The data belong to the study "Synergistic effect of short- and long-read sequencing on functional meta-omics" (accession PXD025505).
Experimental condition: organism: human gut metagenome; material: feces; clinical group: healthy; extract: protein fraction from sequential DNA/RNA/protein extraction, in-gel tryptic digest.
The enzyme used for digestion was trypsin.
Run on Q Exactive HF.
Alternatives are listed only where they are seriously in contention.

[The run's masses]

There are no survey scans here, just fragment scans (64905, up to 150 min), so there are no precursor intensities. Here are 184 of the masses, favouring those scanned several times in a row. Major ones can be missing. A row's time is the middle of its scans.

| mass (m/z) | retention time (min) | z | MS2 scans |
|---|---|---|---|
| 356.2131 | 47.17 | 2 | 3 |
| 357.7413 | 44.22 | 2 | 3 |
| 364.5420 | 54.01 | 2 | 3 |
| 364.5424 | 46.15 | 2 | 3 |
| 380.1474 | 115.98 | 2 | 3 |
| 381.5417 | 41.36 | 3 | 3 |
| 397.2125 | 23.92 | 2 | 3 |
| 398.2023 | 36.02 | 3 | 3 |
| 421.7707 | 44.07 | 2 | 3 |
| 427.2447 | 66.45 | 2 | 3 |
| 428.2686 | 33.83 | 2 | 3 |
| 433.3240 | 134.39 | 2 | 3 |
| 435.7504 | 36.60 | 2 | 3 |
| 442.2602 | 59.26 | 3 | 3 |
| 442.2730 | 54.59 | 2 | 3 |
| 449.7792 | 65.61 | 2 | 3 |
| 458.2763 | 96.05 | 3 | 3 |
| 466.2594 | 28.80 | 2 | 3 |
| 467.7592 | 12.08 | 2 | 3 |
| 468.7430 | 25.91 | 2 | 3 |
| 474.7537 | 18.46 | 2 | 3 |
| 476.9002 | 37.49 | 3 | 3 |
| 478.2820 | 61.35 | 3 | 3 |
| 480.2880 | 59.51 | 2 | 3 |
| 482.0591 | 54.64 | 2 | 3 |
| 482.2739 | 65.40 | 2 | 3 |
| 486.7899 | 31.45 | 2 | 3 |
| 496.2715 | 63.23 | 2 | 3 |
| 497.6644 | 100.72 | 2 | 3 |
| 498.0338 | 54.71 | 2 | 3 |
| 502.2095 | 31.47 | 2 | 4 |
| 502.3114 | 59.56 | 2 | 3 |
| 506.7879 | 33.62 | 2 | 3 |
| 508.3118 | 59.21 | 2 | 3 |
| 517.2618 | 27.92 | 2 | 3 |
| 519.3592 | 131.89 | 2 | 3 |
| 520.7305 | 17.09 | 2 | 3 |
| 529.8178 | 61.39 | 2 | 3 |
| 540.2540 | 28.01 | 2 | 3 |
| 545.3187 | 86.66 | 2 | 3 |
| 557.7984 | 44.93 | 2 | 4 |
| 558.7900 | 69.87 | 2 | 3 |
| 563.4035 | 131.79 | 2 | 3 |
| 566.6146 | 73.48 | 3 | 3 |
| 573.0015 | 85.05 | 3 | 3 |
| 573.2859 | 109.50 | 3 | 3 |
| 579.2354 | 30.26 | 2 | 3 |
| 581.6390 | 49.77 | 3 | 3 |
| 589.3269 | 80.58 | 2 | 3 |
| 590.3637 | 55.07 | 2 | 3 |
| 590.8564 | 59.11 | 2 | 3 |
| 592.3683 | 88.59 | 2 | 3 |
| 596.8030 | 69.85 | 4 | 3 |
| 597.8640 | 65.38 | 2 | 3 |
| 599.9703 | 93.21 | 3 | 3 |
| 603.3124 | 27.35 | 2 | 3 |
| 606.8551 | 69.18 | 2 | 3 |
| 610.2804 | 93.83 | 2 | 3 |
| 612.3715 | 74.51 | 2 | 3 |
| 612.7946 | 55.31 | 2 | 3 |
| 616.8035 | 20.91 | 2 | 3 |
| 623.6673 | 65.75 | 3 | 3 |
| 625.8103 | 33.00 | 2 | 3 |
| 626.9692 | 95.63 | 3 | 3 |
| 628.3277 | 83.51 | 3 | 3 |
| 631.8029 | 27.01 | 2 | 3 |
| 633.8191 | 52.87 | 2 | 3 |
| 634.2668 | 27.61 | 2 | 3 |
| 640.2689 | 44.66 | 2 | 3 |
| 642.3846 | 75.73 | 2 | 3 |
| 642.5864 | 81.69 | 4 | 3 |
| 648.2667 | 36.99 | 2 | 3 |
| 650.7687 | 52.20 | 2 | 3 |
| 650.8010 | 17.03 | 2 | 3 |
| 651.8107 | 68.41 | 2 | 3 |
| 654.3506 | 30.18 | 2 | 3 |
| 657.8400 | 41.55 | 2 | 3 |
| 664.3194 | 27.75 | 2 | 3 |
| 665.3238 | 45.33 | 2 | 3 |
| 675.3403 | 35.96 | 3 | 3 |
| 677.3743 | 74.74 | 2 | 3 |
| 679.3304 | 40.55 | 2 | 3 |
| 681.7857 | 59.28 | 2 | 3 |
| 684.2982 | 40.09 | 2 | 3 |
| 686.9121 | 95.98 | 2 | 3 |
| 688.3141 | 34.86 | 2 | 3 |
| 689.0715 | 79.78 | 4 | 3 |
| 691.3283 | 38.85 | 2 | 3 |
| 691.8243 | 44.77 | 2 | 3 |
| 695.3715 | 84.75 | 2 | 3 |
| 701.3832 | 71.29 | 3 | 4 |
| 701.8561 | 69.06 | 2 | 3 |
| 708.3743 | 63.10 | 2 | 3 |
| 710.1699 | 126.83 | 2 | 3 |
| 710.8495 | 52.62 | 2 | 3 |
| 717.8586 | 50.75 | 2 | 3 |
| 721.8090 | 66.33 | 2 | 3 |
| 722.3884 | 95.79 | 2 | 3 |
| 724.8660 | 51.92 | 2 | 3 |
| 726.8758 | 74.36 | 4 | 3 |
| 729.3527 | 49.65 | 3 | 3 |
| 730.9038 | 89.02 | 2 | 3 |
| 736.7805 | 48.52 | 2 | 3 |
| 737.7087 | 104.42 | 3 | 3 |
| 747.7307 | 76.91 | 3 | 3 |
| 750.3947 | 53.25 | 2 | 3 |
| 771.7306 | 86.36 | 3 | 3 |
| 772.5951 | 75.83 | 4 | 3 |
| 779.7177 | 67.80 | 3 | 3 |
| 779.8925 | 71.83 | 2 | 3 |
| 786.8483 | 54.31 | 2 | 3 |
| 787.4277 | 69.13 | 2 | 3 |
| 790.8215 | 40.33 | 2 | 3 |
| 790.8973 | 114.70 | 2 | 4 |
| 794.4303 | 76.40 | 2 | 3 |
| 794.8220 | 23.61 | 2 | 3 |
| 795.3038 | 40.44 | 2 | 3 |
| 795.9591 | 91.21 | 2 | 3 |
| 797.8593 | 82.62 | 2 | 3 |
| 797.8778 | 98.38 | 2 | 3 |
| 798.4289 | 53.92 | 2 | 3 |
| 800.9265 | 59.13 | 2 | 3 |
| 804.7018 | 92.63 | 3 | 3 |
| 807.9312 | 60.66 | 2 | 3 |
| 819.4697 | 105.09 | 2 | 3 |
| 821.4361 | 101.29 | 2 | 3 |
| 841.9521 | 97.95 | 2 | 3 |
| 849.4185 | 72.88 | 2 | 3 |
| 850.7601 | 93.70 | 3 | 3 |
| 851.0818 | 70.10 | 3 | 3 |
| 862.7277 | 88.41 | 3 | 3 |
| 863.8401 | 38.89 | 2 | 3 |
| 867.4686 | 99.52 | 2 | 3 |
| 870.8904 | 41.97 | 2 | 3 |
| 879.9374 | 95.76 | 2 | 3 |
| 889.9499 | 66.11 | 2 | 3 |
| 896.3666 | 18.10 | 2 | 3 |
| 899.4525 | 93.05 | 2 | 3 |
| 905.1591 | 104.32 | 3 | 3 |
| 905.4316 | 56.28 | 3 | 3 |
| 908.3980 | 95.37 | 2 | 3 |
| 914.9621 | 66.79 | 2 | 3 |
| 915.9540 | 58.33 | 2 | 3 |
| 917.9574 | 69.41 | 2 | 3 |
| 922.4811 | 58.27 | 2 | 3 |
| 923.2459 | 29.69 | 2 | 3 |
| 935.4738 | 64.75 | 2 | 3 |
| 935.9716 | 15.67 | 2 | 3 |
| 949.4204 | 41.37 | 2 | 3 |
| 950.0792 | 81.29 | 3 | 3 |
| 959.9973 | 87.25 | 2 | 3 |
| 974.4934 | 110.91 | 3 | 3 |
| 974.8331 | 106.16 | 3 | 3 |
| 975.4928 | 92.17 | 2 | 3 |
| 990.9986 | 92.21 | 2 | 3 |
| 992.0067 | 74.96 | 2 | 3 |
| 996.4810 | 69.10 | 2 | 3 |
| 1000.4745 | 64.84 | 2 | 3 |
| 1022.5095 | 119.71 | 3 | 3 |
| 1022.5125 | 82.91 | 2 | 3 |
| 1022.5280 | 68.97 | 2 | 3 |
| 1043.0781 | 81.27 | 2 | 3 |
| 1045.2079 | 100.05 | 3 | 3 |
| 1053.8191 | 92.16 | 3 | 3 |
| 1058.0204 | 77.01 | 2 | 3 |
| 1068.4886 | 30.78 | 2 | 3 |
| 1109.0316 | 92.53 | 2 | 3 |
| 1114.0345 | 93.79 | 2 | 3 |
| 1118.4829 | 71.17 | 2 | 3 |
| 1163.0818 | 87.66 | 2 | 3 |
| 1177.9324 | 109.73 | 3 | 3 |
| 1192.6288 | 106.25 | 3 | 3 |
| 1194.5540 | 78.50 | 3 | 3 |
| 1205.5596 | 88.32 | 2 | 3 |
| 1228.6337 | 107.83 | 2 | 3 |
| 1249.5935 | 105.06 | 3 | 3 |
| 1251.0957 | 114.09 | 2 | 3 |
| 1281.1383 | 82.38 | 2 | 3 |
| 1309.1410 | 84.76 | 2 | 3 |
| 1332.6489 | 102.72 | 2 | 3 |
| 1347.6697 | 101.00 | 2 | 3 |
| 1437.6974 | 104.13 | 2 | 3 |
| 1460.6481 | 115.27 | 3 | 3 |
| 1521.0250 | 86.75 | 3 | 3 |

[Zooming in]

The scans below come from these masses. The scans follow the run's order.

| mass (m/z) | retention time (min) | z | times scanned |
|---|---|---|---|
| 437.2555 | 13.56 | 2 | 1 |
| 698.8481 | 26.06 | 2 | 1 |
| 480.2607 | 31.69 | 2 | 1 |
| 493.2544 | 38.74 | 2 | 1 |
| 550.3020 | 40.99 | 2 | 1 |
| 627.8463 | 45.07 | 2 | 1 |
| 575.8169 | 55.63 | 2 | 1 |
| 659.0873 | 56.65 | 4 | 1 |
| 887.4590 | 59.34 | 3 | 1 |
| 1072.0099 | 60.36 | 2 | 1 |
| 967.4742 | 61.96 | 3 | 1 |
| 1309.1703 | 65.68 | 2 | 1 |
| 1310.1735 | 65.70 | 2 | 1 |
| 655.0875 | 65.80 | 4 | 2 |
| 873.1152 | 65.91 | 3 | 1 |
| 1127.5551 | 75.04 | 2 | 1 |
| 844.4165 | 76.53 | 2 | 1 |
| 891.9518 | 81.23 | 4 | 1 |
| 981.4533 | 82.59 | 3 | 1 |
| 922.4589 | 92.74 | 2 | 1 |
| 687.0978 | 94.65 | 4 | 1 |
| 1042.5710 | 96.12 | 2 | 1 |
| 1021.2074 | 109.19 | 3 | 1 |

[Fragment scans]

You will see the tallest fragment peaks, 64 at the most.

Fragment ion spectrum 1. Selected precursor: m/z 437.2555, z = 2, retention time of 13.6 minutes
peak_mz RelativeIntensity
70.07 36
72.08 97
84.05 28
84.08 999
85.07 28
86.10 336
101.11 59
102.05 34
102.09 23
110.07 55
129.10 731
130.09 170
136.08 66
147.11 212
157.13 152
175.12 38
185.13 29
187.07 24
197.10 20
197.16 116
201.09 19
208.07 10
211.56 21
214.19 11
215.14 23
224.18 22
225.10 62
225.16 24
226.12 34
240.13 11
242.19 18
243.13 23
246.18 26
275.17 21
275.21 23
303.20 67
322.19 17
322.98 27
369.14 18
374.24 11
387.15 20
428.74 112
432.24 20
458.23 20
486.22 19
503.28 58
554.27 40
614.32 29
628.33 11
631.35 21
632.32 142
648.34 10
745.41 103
Peak identities: none
Candidates: unknown

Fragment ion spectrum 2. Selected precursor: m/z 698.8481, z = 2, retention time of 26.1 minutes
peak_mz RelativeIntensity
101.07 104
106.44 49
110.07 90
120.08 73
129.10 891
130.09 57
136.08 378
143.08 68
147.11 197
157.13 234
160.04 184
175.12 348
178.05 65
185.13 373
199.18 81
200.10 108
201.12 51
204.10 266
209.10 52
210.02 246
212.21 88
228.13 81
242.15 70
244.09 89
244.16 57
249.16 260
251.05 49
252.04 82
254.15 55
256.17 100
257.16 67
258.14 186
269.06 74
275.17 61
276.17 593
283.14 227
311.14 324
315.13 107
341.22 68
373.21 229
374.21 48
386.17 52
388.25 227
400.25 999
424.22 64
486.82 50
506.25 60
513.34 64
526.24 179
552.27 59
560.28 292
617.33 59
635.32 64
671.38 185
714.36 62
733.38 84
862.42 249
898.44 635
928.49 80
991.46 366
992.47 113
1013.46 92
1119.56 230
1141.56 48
Peak identities:
101.07,imm. Q
110.07,imm. H
120.08,imm. F
129.10,y(1)-H2O
130.09,y(1)-NH3
147.11,y(1)
157.13,a(2)
185.13,b(2)
256.17,b(3)
258.14,y(2)-H2O
315.13,int AQD
373.21,y(3)
386.17,int AAQD
526.24,int PSFGH
552.27,b(11)-H2O^2
714.36,y(6)
898.44,y(8)
1013.46,y(9)
Candidates: {"IAAQDPSFGHPEK": 0.90}

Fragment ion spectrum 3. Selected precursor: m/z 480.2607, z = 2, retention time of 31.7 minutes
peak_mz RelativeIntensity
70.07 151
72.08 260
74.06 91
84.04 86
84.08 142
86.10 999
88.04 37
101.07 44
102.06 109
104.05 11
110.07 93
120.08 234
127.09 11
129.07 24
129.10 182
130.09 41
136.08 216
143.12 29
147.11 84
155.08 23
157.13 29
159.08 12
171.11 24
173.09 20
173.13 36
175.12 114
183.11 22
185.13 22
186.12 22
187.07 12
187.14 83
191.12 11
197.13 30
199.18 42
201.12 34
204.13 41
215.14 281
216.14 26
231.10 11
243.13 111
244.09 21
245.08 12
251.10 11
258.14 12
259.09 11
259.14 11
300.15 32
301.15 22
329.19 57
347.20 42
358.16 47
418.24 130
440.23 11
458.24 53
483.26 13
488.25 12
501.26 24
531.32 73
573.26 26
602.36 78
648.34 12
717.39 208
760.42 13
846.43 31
Peak identities:
74.06,imm. T
84.04,imm. E-H2O
86.10,imm. L/I
88.04,imm. D
102.06,imm. E
155.08,int AT-H2O
157.13,int AL-CO
159.08,int DA-CO
173.09,int AT
175.12,y(1)
185.13,int AL
187.07,int DA
215.14,a(2)
243.13,b(2)
245.08,int ED
259.14,y(2)-NH3
300.15,int DAL
329.19,y(3)-H2O
347.20,y(3)
358.16,b(3)
418.24,y(4)
531.32,y(5)
602.36,y(6)
717.39,y(7)
846.43,y(8)
Candidates: {"LEDALAATR": 0.99}

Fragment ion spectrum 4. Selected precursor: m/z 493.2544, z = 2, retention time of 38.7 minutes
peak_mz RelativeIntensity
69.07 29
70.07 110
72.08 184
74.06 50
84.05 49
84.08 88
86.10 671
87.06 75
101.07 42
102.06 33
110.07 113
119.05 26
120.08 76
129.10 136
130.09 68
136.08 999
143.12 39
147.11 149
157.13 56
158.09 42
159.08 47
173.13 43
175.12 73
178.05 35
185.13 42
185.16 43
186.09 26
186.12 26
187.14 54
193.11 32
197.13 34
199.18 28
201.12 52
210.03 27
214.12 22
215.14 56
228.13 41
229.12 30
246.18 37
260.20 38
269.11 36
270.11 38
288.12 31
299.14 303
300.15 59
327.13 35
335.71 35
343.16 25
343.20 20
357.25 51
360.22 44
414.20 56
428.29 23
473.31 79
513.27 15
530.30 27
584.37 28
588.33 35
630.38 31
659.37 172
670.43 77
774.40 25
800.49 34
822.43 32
Peak identities:
72.08,imm. V
84.08,imm. K-NH3
86.10,imm. L/I
87.06,imm. N
129.10,y(1)-H2O
130.09,y(1)-NH3
136.08,imm. Y
147.11,y(1)
186.12,int NV-CO
201.12,int DL-CO
214.12,int NV
228.13,int LN
229.12,int DL
246.18,y(2)
299.14,a(2)
327.13,b(2)
343.16,int DLN
343.20,y(3)-NH3
360.22,y(3)
414.20,int ADLN
473.31,y(4)
588.33,y(5)
659.37,y(6)
822.43,y(7)
Candidates: {"YYADLNVK": 0.99}

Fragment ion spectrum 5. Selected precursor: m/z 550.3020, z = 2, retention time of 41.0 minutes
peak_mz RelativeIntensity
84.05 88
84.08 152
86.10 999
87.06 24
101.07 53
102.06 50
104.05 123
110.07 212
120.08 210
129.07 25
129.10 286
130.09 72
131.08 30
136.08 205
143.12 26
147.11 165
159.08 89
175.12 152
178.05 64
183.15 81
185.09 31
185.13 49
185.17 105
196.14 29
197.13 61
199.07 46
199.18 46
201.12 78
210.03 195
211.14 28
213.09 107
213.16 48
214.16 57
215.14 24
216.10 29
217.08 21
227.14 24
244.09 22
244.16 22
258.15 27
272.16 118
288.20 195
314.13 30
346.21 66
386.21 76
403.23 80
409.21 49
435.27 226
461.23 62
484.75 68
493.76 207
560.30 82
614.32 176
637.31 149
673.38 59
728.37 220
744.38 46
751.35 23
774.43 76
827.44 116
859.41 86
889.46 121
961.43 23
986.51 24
Peak identities:
84.05,imm. Q-NH3
84.08,imm. K-NH3
86.10,imm. L/I
101.07,imm. Q
129.10,y(1)-H2O
130.09,y(1)-NH3
147.11,y(1)
183.15,a(2)
211.14,b(2)
258.15,y(2)-NH3
314.13,int PDT
346.21,y(3)
409.21,b(4)-H2O
461.23,y(4)
484.75,y(9)-H2O^2
493.76,y(9)^2
560.30,y(5)
673.38,y(6)
774.43,y(7)
889.46,y(8)
986.51,y(9)
Candidates: {"LPDTLVDAQK": 0.99}

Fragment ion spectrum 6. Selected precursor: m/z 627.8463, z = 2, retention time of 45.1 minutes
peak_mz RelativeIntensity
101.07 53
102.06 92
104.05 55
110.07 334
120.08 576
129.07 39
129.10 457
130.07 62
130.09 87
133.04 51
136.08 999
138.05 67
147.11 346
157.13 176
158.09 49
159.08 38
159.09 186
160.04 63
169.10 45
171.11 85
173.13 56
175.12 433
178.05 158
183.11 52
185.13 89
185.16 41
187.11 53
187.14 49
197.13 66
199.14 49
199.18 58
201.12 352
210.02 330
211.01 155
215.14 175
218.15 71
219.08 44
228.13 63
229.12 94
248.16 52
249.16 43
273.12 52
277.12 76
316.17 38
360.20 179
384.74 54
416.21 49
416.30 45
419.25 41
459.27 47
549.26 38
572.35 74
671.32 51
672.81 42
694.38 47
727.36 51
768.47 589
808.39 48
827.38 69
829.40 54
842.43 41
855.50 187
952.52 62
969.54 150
Peak identities:
158.09,y(1)-NH3
175.12,y(1)
360.20,y(4)
384.74,y(8)^2
419.25,y(9)-H2O^2
459.27,y(5)
572.35,y(6)
768.47,y(8)
855.50,y(9)
969.54,y(10)
Candidates: {"GDINSPVLVGGAR": 0.99}

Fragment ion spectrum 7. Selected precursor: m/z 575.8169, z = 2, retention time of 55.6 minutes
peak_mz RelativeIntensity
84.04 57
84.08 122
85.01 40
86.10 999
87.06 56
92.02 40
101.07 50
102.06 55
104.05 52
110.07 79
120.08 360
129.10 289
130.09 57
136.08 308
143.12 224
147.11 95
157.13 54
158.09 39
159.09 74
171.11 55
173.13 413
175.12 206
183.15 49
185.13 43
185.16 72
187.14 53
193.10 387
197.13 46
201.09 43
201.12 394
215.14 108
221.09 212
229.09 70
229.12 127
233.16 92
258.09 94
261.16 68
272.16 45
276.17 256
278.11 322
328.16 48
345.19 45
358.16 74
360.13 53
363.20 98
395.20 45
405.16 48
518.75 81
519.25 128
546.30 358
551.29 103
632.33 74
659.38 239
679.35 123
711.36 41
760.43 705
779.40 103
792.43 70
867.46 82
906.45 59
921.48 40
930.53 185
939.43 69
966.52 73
Peak identities:
86.10,imm. L/I
87.06,imm. N
136.08,imm. Y
143.12,int GL-CO
158.09,y(1)-NH3
171.11,int GL
173.13,int SL-CO
175.12,y(1)
187.14,int LT-CO
193.10,a(2)
197.13,int LT-H2O
201.12,int SL
215.14,int LT
221.09,b(2)
272.16,int GLT
278.11,b(3)
546.30,y(5)
659.38,y(6)
760.43,y(7)
930.53,y(9)
Candidates: {"GYGLTLGNSLR": 0.50, "GYGITLGNSLR": 0.50}

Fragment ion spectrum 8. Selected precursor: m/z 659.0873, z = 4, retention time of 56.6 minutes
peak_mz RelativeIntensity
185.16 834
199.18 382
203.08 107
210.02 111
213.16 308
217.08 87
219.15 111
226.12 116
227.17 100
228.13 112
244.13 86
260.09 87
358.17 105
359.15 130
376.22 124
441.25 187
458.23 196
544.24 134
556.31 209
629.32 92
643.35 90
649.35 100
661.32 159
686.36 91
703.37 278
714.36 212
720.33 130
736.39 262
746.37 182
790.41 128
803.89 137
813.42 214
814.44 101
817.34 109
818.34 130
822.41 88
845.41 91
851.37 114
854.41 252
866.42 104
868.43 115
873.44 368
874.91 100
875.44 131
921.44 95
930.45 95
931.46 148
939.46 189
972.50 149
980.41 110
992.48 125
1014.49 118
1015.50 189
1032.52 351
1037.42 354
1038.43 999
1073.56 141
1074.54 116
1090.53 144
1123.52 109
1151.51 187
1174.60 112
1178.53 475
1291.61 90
Peak identities:
185.16,a(2)
213.16,b(2)
358.17,int NDK
376.22,y(3)
629.32,y(12)-CH4SO^2
649.35,y(6)
661.32,y(12)^2
736.39,y(7)
746.37,y(14)^2
803.89,y(15)^2
813.42,b(7)
822.41,b(15)-H2O^2
845.41,y(23)^3
854.41,y(16)^2
873.44,y(8)
930.45,y(18)-H2O^2
939.46,y(18)^2
972.50,y(9)
1032.52,y(19)^2
1073.56,y(10)
1174.60,y(11)
Candidates: {"VLNDKWGITDGLM[Oxidation]TTVHSTTATQK": 0.99}

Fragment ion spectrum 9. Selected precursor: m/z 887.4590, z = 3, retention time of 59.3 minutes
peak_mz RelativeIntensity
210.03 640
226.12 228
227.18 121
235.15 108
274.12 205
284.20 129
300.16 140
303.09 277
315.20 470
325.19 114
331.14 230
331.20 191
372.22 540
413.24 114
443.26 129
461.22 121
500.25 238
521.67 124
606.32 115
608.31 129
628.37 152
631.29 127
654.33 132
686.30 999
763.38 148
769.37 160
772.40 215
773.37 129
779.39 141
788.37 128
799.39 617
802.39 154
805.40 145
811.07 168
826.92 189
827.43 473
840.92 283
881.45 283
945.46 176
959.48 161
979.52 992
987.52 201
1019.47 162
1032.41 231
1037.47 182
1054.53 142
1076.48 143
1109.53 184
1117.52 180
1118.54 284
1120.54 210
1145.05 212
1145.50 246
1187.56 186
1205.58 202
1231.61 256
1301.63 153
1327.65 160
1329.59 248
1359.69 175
Peak identities:
226.12,int PQ
315.20,y(3)
372.22,y(4)
443.26,y(5)
606.32,y(6)
686.30,b(6)
763.38,b(13)-H2O^2
769.37,y(7)
772.40,b(13)^2
799.39,b(7)
840.92,b(14)^2
881.45,p-NH3^3
979.52,y(9)
987.52,y(17)^2
1187.56,b(10)
1231.61,y(11)
1359.69,y(12)
Candidates: {"LDRGEDLPQYIKDHPIYYAGPAK at M+1": 0.99}

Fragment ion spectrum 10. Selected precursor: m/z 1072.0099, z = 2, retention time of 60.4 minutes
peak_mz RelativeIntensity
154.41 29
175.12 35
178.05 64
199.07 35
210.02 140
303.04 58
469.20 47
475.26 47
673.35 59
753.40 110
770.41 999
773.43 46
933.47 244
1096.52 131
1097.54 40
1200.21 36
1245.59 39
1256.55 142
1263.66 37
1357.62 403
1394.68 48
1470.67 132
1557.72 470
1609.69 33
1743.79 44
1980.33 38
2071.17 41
Peak identities:
175.12,y(1)
469.20,b(5)-H2O
475.26,y(4)
673.35,y(6)
753.40,y(7)-NH3
770.41,y(7)
933.47,y(8)
1096.52,y(9)
1256.55,y(10)
1357.62,y(11)
1470.67,b(13)
1557.72,y(13)
1743.79,y(15)
Candidates: {"VEGNSVSITC[Carbamidomethyl]YYPPTSVNR": 0.99}

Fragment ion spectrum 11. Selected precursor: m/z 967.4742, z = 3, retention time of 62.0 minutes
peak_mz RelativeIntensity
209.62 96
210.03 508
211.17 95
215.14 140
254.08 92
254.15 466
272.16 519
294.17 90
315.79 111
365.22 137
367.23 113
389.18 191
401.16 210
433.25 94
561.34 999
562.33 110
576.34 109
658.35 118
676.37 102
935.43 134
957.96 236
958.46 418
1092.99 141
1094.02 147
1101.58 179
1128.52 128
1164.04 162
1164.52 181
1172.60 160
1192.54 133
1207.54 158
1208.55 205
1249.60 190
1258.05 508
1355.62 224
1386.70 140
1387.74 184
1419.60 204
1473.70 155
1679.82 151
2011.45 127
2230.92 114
Peak identities:
254.15,b(3)-H2O
272.16,b(3)
365.22,y(3)
367.23,b(4)-H2O
561.34,y(5)
658.35,y(6)-H2O
676.37,y(6)
1092.99,y(18)^2
1128.52,y(19)^2
1164.04,y(20)^2
1207.54,y(21)^2
1386.70,y(12)
1473.70,y(13)
Candidates: {"GITITSAATTC[Carbamidomethyl]YWSHSETQKDPVAFK at M+1": 0.90}

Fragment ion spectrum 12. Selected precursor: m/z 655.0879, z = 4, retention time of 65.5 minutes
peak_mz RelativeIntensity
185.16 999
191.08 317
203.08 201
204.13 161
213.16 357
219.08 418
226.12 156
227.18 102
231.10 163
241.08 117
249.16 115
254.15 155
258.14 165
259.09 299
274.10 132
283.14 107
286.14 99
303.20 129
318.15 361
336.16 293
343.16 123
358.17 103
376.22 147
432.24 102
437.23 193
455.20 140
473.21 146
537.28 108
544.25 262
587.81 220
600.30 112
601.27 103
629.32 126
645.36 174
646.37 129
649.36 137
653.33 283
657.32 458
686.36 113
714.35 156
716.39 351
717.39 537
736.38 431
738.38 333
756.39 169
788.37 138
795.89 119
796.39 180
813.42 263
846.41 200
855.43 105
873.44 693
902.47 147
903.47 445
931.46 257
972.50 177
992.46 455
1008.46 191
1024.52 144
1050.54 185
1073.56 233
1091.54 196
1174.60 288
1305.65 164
Compared with scan 8, the neutral mass is about 16.00 Da lighter. The peaks in common include that scan's b(7), y(3), y(6), y(7), y(8), y(9), y(10) and y(11). Moved by the same mass, divided by the ion's charge: that scan's y(12)^2 to 653.33, y(14)^2 to 738.38, y(15)^2 to 795.89, y(16)^2 to 846.41, y(18)^2 to 931.46.
Peak identities:
185.16,a(2)
213.16,b(2)
258.14,y(2)-NH3
274.10,int TDG
286.14,int DGL
343.16,int LND
358.17,int NDK
376.22,y(3)
437.23,y(8)^2
537.28,y(10)^2
544.25,int NDKW
587.81,y(11)^2
649.36,y(6)
653.33,y(12)^2
736.38,y(7)
738.38,y(14)^2
795.89,y(15)^2
813.42,b(7)
846.41,y(16)^2
855.43,y(8)-H2O
873.44,y(8)
931.46,y(18)^2
972.50,y(9)
1024.52,y(19)^2
1073.56,y(10)
1174.60,y(11)
1305.65,y(12)
Candidates: {"VLNDKWGITDGLMTTVHSTTATQK": 0.99}

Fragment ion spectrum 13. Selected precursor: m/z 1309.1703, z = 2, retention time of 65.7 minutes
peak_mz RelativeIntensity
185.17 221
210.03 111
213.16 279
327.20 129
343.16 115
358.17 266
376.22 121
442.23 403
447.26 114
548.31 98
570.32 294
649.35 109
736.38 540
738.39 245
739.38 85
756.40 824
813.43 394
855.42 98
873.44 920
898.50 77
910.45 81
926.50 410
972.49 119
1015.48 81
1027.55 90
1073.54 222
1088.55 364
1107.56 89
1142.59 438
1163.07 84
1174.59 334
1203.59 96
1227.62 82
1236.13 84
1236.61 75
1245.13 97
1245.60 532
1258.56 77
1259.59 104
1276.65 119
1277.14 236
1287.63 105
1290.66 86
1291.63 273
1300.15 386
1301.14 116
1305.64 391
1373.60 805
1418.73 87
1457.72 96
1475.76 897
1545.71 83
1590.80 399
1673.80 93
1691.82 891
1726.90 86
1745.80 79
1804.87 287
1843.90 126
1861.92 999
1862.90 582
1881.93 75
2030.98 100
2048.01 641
The same neutral mass as scan 12, in a different charge state and at about the same time. Recurring here: scan 12's y(3), y(6), y(7), y(8), y(10), y(11), y(12) and y(14)^2.
Peak identities:
185.17,a(2)
213.16,b(2)
327.20,b(3)
343.16,int LND
358.17,int NDK
376.22,y(3)
442.23,b(4)
447.26,y(4)
548.31,y(5)
570.32,b(5)
649.35,y(6)
736.38,y(7)
738.39,y(14)^2
739.38,b(6)-NH3
756.40,b(6)
813.43,b(7)
855.42,y(8)-H2O
873.44,y(8)
926.50,b(8)
1015.48,y(19)-H2O^2
1027.55,b(9)
1073.54,y(10)
1088.55,y(20)^2
1142.59,b(10)
1163.07,b(22)-H2O^2
1174.59,y(11)
1227.62,b(23)-NH3^2
1236.13,b(23)^2
1287.63,y(12)-H2O
1300.15,p-H2O^2
1305.64,y(12)
1418.73,y(13)
1457.72,y(14)-H2O
1475.76,y(14)
1590.80,y(15)
1673.80,y(16)-H2O
1691.82,y(16)
1726.90,b(16)-H2O
1843.90,y(18)-H2O
1861.92,y(18)
1881.93,b(17)
2030.98,y(19)-NH3
2048.01,y(19)
Candidates: {"VLNDKWGITDGLMTTVHSTTATQK": 0.99}

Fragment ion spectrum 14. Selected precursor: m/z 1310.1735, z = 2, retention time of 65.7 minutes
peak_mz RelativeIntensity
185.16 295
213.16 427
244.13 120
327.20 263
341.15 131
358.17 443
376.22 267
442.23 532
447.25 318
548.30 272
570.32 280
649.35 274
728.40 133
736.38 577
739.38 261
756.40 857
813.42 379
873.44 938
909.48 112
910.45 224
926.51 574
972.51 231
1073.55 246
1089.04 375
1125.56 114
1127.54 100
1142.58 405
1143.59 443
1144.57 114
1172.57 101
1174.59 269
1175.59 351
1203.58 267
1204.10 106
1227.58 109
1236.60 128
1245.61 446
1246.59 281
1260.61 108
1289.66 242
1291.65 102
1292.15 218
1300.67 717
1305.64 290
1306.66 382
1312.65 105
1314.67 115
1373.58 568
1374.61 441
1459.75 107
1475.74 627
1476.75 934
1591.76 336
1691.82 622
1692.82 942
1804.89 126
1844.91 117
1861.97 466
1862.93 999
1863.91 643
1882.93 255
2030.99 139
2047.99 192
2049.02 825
Peak identities:
185.16,a(2)
213.16,b(2)
244.13,int DK
327.20,b(3)
358.17,int NDK
376.22,y(3)
442.23,b(4)
447.25,y(4)
548.30,y(5)
570.32,b(5)
649.35,y(6)
728.40,a(6)
736.38,y(7)
739.38,b(6)-NH3
756.40,b(6)
813.42,b(7)
873.44,y(8)
909.48,b(8)-NH3
926.51,b(8)
972.51,y(9)
1073.55,y(10)
1125.56,b(10)-NH3
1142.58,b(10)
1143.59,b(10) isotope
1174.59,y(11)
1175.59,y(11) isotope
1227.58,b(23)-NH3^2
1300.67,p-NH3^2
1305.64,y(12)
1475.74,y(14)
1476.75,y(14) isotope
1691.82,y(16)
1692.82,y(16) isotope
1804.89,y(17)
1844.91,y(18)-NH3
1863.91,b(17)-H2O
2030.99,y(19)-NH3
2047.99,y(19)
Candidates: {"VLNDKWGITDGLMTTVHSTTATQK at M+2": 0.99}

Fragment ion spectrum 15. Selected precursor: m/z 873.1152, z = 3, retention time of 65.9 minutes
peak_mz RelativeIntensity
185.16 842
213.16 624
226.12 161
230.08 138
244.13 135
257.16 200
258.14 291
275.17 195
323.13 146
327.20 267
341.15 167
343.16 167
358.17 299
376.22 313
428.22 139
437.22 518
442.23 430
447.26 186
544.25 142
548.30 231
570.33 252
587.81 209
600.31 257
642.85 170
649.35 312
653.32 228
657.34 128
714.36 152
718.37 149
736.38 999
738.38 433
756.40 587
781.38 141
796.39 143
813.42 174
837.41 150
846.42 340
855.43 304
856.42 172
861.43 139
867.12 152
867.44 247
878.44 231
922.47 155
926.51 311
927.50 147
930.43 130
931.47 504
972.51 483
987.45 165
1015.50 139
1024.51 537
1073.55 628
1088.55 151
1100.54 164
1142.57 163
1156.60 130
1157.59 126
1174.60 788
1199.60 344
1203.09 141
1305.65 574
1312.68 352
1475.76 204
Same neutral mass as scan 12, in a different charge state and at about the same time. The peaks in common include that scan's y(11), y(11)^2, y(12), y(12)^2, y(14)^2, y(16)^2, y(18)^2 and y(19)^2.
Peak identities:
185.16,a(2)
213.16,b(2)
230.08,int ND
257.16,y(2)-H2O
258.14,y(2)-NH3
275.17,y(2)
327.20,b(3)
343.16,int LND
358.17,int NDK
376.22,y(3)
428.22,y(8)-H2O^2
437.22,y(8)^2
442.23,b(4)
447.26,y(4)
544.25,int NDKW
548.30,y(5)
570.33,b(5)
587.81,y(11)^2
600.31,b(11)^2
649.35,y(6)
653.32,y(12)^2
718.37,y(7)-H2O
736.38,y(7)
738.38,y(14)^2
756.40,b(6)
796.39,b(7)-NH3
813.42,b(7)
837.41,y(16)-H2O^2
846.42,y(16)^2
855.43,y(8)-H2O
856.42,y(8)-NH3
867.12,p-H2O^3
867.44,p-NH3^3
922.47,y(18)-H2O^2
926.51,b(8)
931.47,y(18)^2
972.51,y(9)
1015.50,y(19)-H2O^2
1024.51,y(19)^2
1073.55,y(10)
1088.55,y(20)^2
1142.57,b(10)
1156.60,y(11)-H2O
1157.59,y(11)-NH3
1174.60,y(11)
1199.60,b(11)
1203.09,y(22)^2
1305.65,y(12)
1312.68,b(12)
1475.76,y(14)
Candidates: {"VLNDKWGITDGLMTTVHSTTATQK": 0.99}

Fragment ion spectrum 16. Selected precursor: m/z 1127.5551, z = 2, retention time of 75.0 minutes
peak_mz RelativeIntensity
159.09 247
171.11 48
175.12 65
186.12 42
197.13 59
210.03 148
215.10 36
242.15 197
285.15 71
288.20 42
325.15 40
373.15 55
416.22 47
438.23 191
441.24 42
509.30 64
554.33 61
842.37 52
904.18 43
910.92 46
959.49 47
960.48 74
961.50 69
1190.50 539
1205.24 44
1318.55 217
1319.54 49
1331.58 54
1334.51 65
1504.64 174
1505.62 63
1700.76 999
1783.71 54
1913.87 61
Peak identities: none
Candidates: no peptide assigned

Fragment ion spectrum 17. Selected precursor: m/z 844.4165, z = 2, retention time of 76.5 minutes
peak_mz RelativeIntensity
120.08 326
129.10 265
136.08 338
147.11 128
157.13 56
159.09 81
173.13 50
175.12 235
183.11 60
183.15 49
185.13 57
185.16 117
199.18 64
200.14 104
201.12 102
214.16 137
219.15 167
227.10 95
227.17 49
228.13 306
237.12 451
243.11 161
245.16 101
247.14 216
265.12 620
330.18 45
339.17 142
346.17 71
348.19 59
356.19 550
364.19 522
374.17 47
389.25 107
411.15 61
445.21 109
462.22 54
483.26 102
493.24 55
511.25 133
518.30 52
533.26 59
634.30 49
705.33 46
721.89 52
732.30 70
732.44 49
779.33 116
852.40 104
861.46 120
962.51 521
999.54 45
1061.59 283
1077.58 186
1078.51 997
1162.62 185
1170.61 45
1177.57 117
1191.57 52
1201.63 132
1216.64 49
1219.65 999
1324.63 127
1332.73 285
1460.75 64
Peak identities:
120.08,imm. F
129.10,y(1)-H2O
136.08,imm. Y
147.11,y(1)
200.14,y(2)-H2O
201.12,y(2)-NH3
237.12,a(2)
265.12,b(2)
346.17,b(3)-H2O
364.19,b(3)
374.17,int PEF
445.21,int PEFA
462.22,y(4)
483.26,a(4)
493.24,b(4)-H2O
511.25,b(4)
533.26,y(5)
634.30,y(6)
705.33,y(7)
852.40,y(8)
1078.51,y(10)
1177.57,y(11)
1324.63,y(12)
Candidates: {"TYVFVPEFATADEAK": 0.99}

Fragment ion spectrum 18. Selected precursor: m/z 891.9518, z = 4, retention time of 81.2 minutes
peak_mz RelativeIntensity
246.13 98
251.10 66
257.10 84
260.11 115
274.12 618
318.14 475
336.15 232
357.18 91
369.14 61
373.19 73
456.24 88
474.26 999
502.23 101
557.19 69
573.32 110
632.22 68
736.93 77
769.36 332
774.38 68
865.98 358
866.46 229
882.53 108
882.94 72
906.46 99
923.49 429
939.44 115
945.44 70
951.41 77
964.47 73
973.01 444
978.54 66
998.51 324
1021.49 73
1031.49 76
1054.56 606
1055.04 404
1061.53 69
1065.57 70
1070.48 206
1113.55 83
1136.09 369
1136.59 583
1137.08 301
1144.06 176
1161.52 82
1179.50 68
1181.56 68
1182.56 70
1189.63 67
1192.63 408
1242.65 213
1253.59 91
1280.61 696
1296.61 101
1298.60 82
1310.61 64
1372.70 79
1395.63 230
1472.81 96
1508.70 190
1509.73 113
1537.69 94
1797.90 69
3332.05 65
Peak identities:
318.14,b(3)-H2O
336.15,b(3)
456.24,y(4)-H2O
474.26,y(4)
573.32,y(5)
736.93,y(13)^2
865.98,y(16)^2
882.53,y(8)
923.49,y(17)^2
951.41,b(9)
973.01,y(18)^2
1054.56,y(19)^2
1136.09,y(20)^2
1136.59,y(20)^2 isotope
1161.52,b(11)-H2O
1179.50,b(11)
1192.63,y(21)^2
Candidates: {"SFTISGDENEVLYYVDGSNPVHEKPVIVPTEK at M+2": 0.90}

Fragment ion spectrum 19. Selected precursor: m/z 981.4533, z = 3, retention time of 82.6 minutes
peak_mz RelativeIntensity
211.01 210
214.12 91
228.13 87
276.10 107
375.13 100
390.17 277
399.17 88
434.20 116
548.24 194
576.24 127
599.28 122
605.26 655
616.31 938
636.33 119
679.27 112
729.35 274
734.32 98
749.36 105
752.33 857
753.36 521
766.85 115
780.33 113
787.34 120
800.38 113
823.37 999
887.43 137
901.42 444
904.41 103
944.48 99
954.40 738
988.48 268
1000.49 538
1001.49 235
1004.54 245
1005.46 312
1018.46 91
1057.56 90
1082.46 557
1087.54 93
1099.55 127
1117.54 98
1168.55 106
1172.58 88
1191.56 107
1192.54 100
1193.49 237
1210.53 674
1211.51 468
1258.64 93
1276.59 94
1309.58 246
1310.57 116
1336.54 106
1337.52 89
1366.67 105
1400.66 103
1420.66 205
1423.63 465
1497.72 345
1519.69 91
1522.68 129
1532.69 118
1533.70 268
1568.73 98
Peak identities:
214.12,int VN
228.13,int VQ
390.17,int PYE
434.20,y(4)
548.24,y(5)
576.24,int PYEW
599.28,b(5)-NH3
605.26,y(6)
616.31,b(5)
734.32,y(7)-H2O
752.33,y(7)
753.36,y(14)-NH3^2
823.37,y(8)
954.40,y(9)
1005.46,b(8)
1082.46,y(10)
1191.56,b(9)
1192.54,y(11)-H2O
1193.49,y(11)-NH3
1210.53,y(11)
1276.59,y(23)-NH3^2
1309.58,y(12)
1420.66,b(12)
1423.63,y(13)
1519.69,b(13)
1522.68,y(14)
Candidates: {"KMNEIPYEWGTAVNVQQMAFGNSGDR": 0.99}

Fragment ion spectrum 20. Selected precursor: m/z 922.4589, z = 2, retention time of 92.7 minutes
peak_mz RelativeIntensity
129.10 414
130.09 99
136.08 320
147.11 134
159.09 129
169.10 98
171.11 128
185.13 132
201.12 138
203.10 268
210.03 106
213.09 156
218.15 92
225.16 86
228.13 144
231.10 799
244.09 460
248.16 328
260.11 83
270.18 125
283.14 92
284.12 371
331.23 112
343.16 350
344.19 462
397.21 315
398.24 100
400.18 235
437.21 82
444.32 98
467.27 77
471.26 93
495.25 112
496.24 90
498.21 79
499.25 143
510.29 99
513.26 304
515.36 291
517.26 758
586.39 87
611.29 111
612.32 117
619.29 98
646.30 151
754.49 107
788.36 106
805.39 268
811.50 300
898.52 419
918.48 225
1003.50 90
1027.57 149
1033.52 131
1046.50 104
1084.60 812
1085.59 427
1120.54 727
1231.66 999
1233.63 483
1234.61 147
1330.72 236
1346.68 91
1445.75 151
Peak identities:
284.12,int PDA
397.21,int PDAL
498.21,b(5)
517.26,y(9)^2
611.29,b(6)
619.29,y(5)
788.36,y(7)-NH3
805.39,y(7)
918.48,y(8)
1033.52,y(9)
1120.54,y(10)
1233.63,y(11)
1346.68,y(12)
Candidates: {"VDPDALISDISVGMQQR": 0.90}
Probable second peptide in the scan: IGVQDVFGESGPAAALLAK (2+), giving y(1) 147.11, b(2) 171.11, y(2) 218.15, b(3) 270.18, y(3) 331.23, b(4) 398.24, y(4) 444.32, b(5) 513.26, y(5) 515.36, y(6) 586.39, y(9) 811.50, y(11) 1027.57, y(12) 1084.60, y(13) 1231.66, y(14) 1330.72

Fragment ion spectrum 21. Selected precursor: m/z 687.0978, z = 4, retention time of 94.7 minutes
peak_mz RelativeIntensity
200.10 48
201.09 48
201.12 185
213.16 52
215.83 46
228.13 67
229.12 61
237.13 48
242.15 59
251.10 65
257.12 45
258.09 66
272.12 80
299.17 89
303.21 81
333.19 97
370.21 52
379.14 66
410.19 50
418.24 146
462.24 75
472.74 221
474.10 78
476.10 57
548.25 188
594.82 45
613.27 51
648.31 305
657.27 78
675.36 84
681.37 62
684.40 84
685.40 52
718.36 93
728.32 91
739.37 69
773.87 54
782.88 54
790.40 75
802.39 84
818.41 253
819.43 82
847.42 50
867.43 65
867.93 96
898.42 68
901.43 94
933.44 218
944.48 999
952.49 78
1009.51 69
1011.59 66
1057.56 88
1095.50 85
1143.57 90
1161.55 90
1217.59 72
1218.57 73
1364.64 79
Peak identities:
228.13,int GIG
242.15,int AIG
257.12,b(3)
272.12,int AAE
299.17,int GLQ
303.21,y(2)
370.21,int GLQA
418.24,y(3)
472.74,y(9)^2
657.27,b(7)
718.36,y(13)^2
728.32,b(8)
773.87,y(14)-NH3^2
790.40,y(7)
847.42,y(8)
867.43,y(16)^2
867.93,y(16)^2 isotope
898.42,b(10)
944.48,y(9)
952.49,y(18)^2
1057.56,y(10)
1217.59,y(11)
1364.64,y(12)
Candidates: {"NAAEAAEAIGIGLQAFC[Carbamidomethyl]IPGSVADDRK at M+1": 0.95}

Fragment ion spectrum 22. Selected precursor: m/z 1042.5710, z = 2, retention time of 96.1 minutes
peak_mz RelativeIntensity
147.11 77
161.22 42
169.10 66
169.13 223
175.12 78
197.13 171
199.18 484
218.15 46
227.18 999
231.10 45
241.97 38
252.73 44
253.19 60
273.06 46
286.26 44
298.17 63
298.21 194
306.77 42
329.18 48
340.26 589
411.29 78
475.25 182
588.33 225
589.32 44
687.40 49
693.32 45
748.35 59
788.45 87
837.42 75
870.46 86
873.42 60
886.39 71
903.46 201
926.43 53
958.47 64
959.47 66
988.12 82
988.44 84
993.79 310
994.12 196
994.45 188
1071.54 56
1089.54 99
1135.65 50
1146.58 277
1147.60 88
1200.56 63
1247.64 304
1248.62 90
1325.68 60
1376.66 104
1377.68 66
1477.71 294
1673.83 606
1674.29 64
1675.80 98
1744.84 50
Peak identities:
147.11,y(1)
169.10,int AP
169.13,int PV-CO
197.13,int PV
199.18,a(2)
218.15,y(2)
227.18,b(2)
231.10,int TE
298.17,int PVT
298.21,int LLA
329.18,y(3)-H2O
340.26,b(3)
411.29,b(4)
475.25,y(4)
588.33,y(5)
687.40,y(6)
788.45,y(7)
837.42,y(15)^2
903.46,y(8)
1071.54,y(9)-H2O
1089.54,y(9)
1146.58,y(10)
1247.64,y(11)
1376.66,y(12)
1477.71,y(13)
1673.83,y(15)
1744.84,y(16)
Candidates: {"ILLAPVTETGWDTVLQEAK": 0.99}

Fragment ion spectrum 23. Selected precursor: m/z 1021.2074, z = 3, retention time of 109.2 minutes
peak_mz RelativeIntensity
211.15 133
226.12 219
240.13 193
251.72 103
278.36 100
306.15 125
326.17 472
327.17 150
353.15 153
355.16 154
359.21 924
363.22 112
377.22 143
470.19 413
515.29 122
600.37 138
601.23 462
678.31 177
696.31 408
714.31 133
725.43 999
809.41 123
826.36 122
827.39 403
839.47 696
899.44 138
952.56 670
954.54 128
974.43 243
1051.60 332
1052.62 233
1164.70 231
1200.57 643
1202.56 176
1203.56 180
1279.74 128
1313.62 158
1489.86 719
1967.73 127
Peak identities:
211.15,int LP
226.12,int PQ
326.17,int LPD
355.16,int PQE
359.21,y(3)
363.22,y(7)^2
470.19,int PQED
515.29,y(5)
601.23,int PQEDM
725.43,y(7)
827.39,b(7)
839.47,y(8)
952.56,y(9)
1164.70,y(11)
1279.74,y(12)
1489.86,y(14)
Candidates: {"ILPQEDMPYLPDGTPLDIVLNPLGVPSR at M+2": 0.85}

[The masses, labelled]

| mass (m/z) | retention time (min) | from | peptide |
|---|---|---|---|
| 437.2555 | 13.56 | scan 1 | unknown |
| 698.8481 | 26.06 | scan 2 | IAAQDPSFGHPEK |
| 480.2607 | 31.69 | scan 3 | LEDALAATR |
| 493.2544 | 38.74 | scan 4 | YYADLNVK |
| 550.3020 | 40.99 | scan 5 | LPDTLVDAQK |
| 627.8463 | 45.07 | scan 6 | GDINSPVLVGGAR |
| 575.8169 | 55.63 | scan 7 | GYGLTLGNSLR (I or L uncertain) |
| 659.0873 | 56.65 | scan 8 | VLNDKWGITDGLM[Oxidation]TTVHSTTATQK |
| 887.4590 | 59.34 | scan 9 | LDRGEDLPQYIKDHPIYYAGPAK at M+1 |
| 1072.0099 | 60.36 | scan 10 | VEGNSVSITC[Carbamidomethyl]YYPPTSVNR |
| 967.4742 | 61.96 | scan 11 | GITITSAATTC[Carbamidomethyl]YWSHSETQKDPVAFK at M+1 |
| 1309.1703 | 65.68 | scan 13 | VLNDKWGITDGLMTTVHSTTATQK |
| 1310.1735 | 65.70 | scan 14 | VLNDKWGITDGLMTTVHSTTATQK at M+2 |
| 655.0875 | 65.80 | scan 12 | VLNDKWGITDGLMTTVHSTTATQK |
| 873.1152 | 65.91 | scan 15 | VLNDKWGITDGLMTTVHSTTATQK |
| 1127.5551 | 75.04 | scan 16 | unknown |
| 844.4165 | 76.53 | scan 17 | TYVFVPEFATADEAK |
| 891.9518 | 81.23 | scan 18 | SFTISGDENEVLYYVDGSNPVHEKPVIVPTEK at M+2 |
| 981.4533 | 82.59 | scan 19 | KMNEIPYEWGTAVNVQQMAFGNSGDR |
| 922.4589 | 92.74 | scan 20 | VDPDALISDISVGMQQR |
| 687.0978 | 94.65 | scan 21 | NAAEAAEAIGIGLQAFC[Carbamidomethyl]IPGSVADDRK at M+1 |
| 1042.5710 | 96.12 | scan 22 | ILLAPVTETGWDTVLQEAK |
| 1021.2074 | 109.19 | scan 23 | ILPQEDMPYLPDGTPLDIVLNPLGVPSR at M+2 |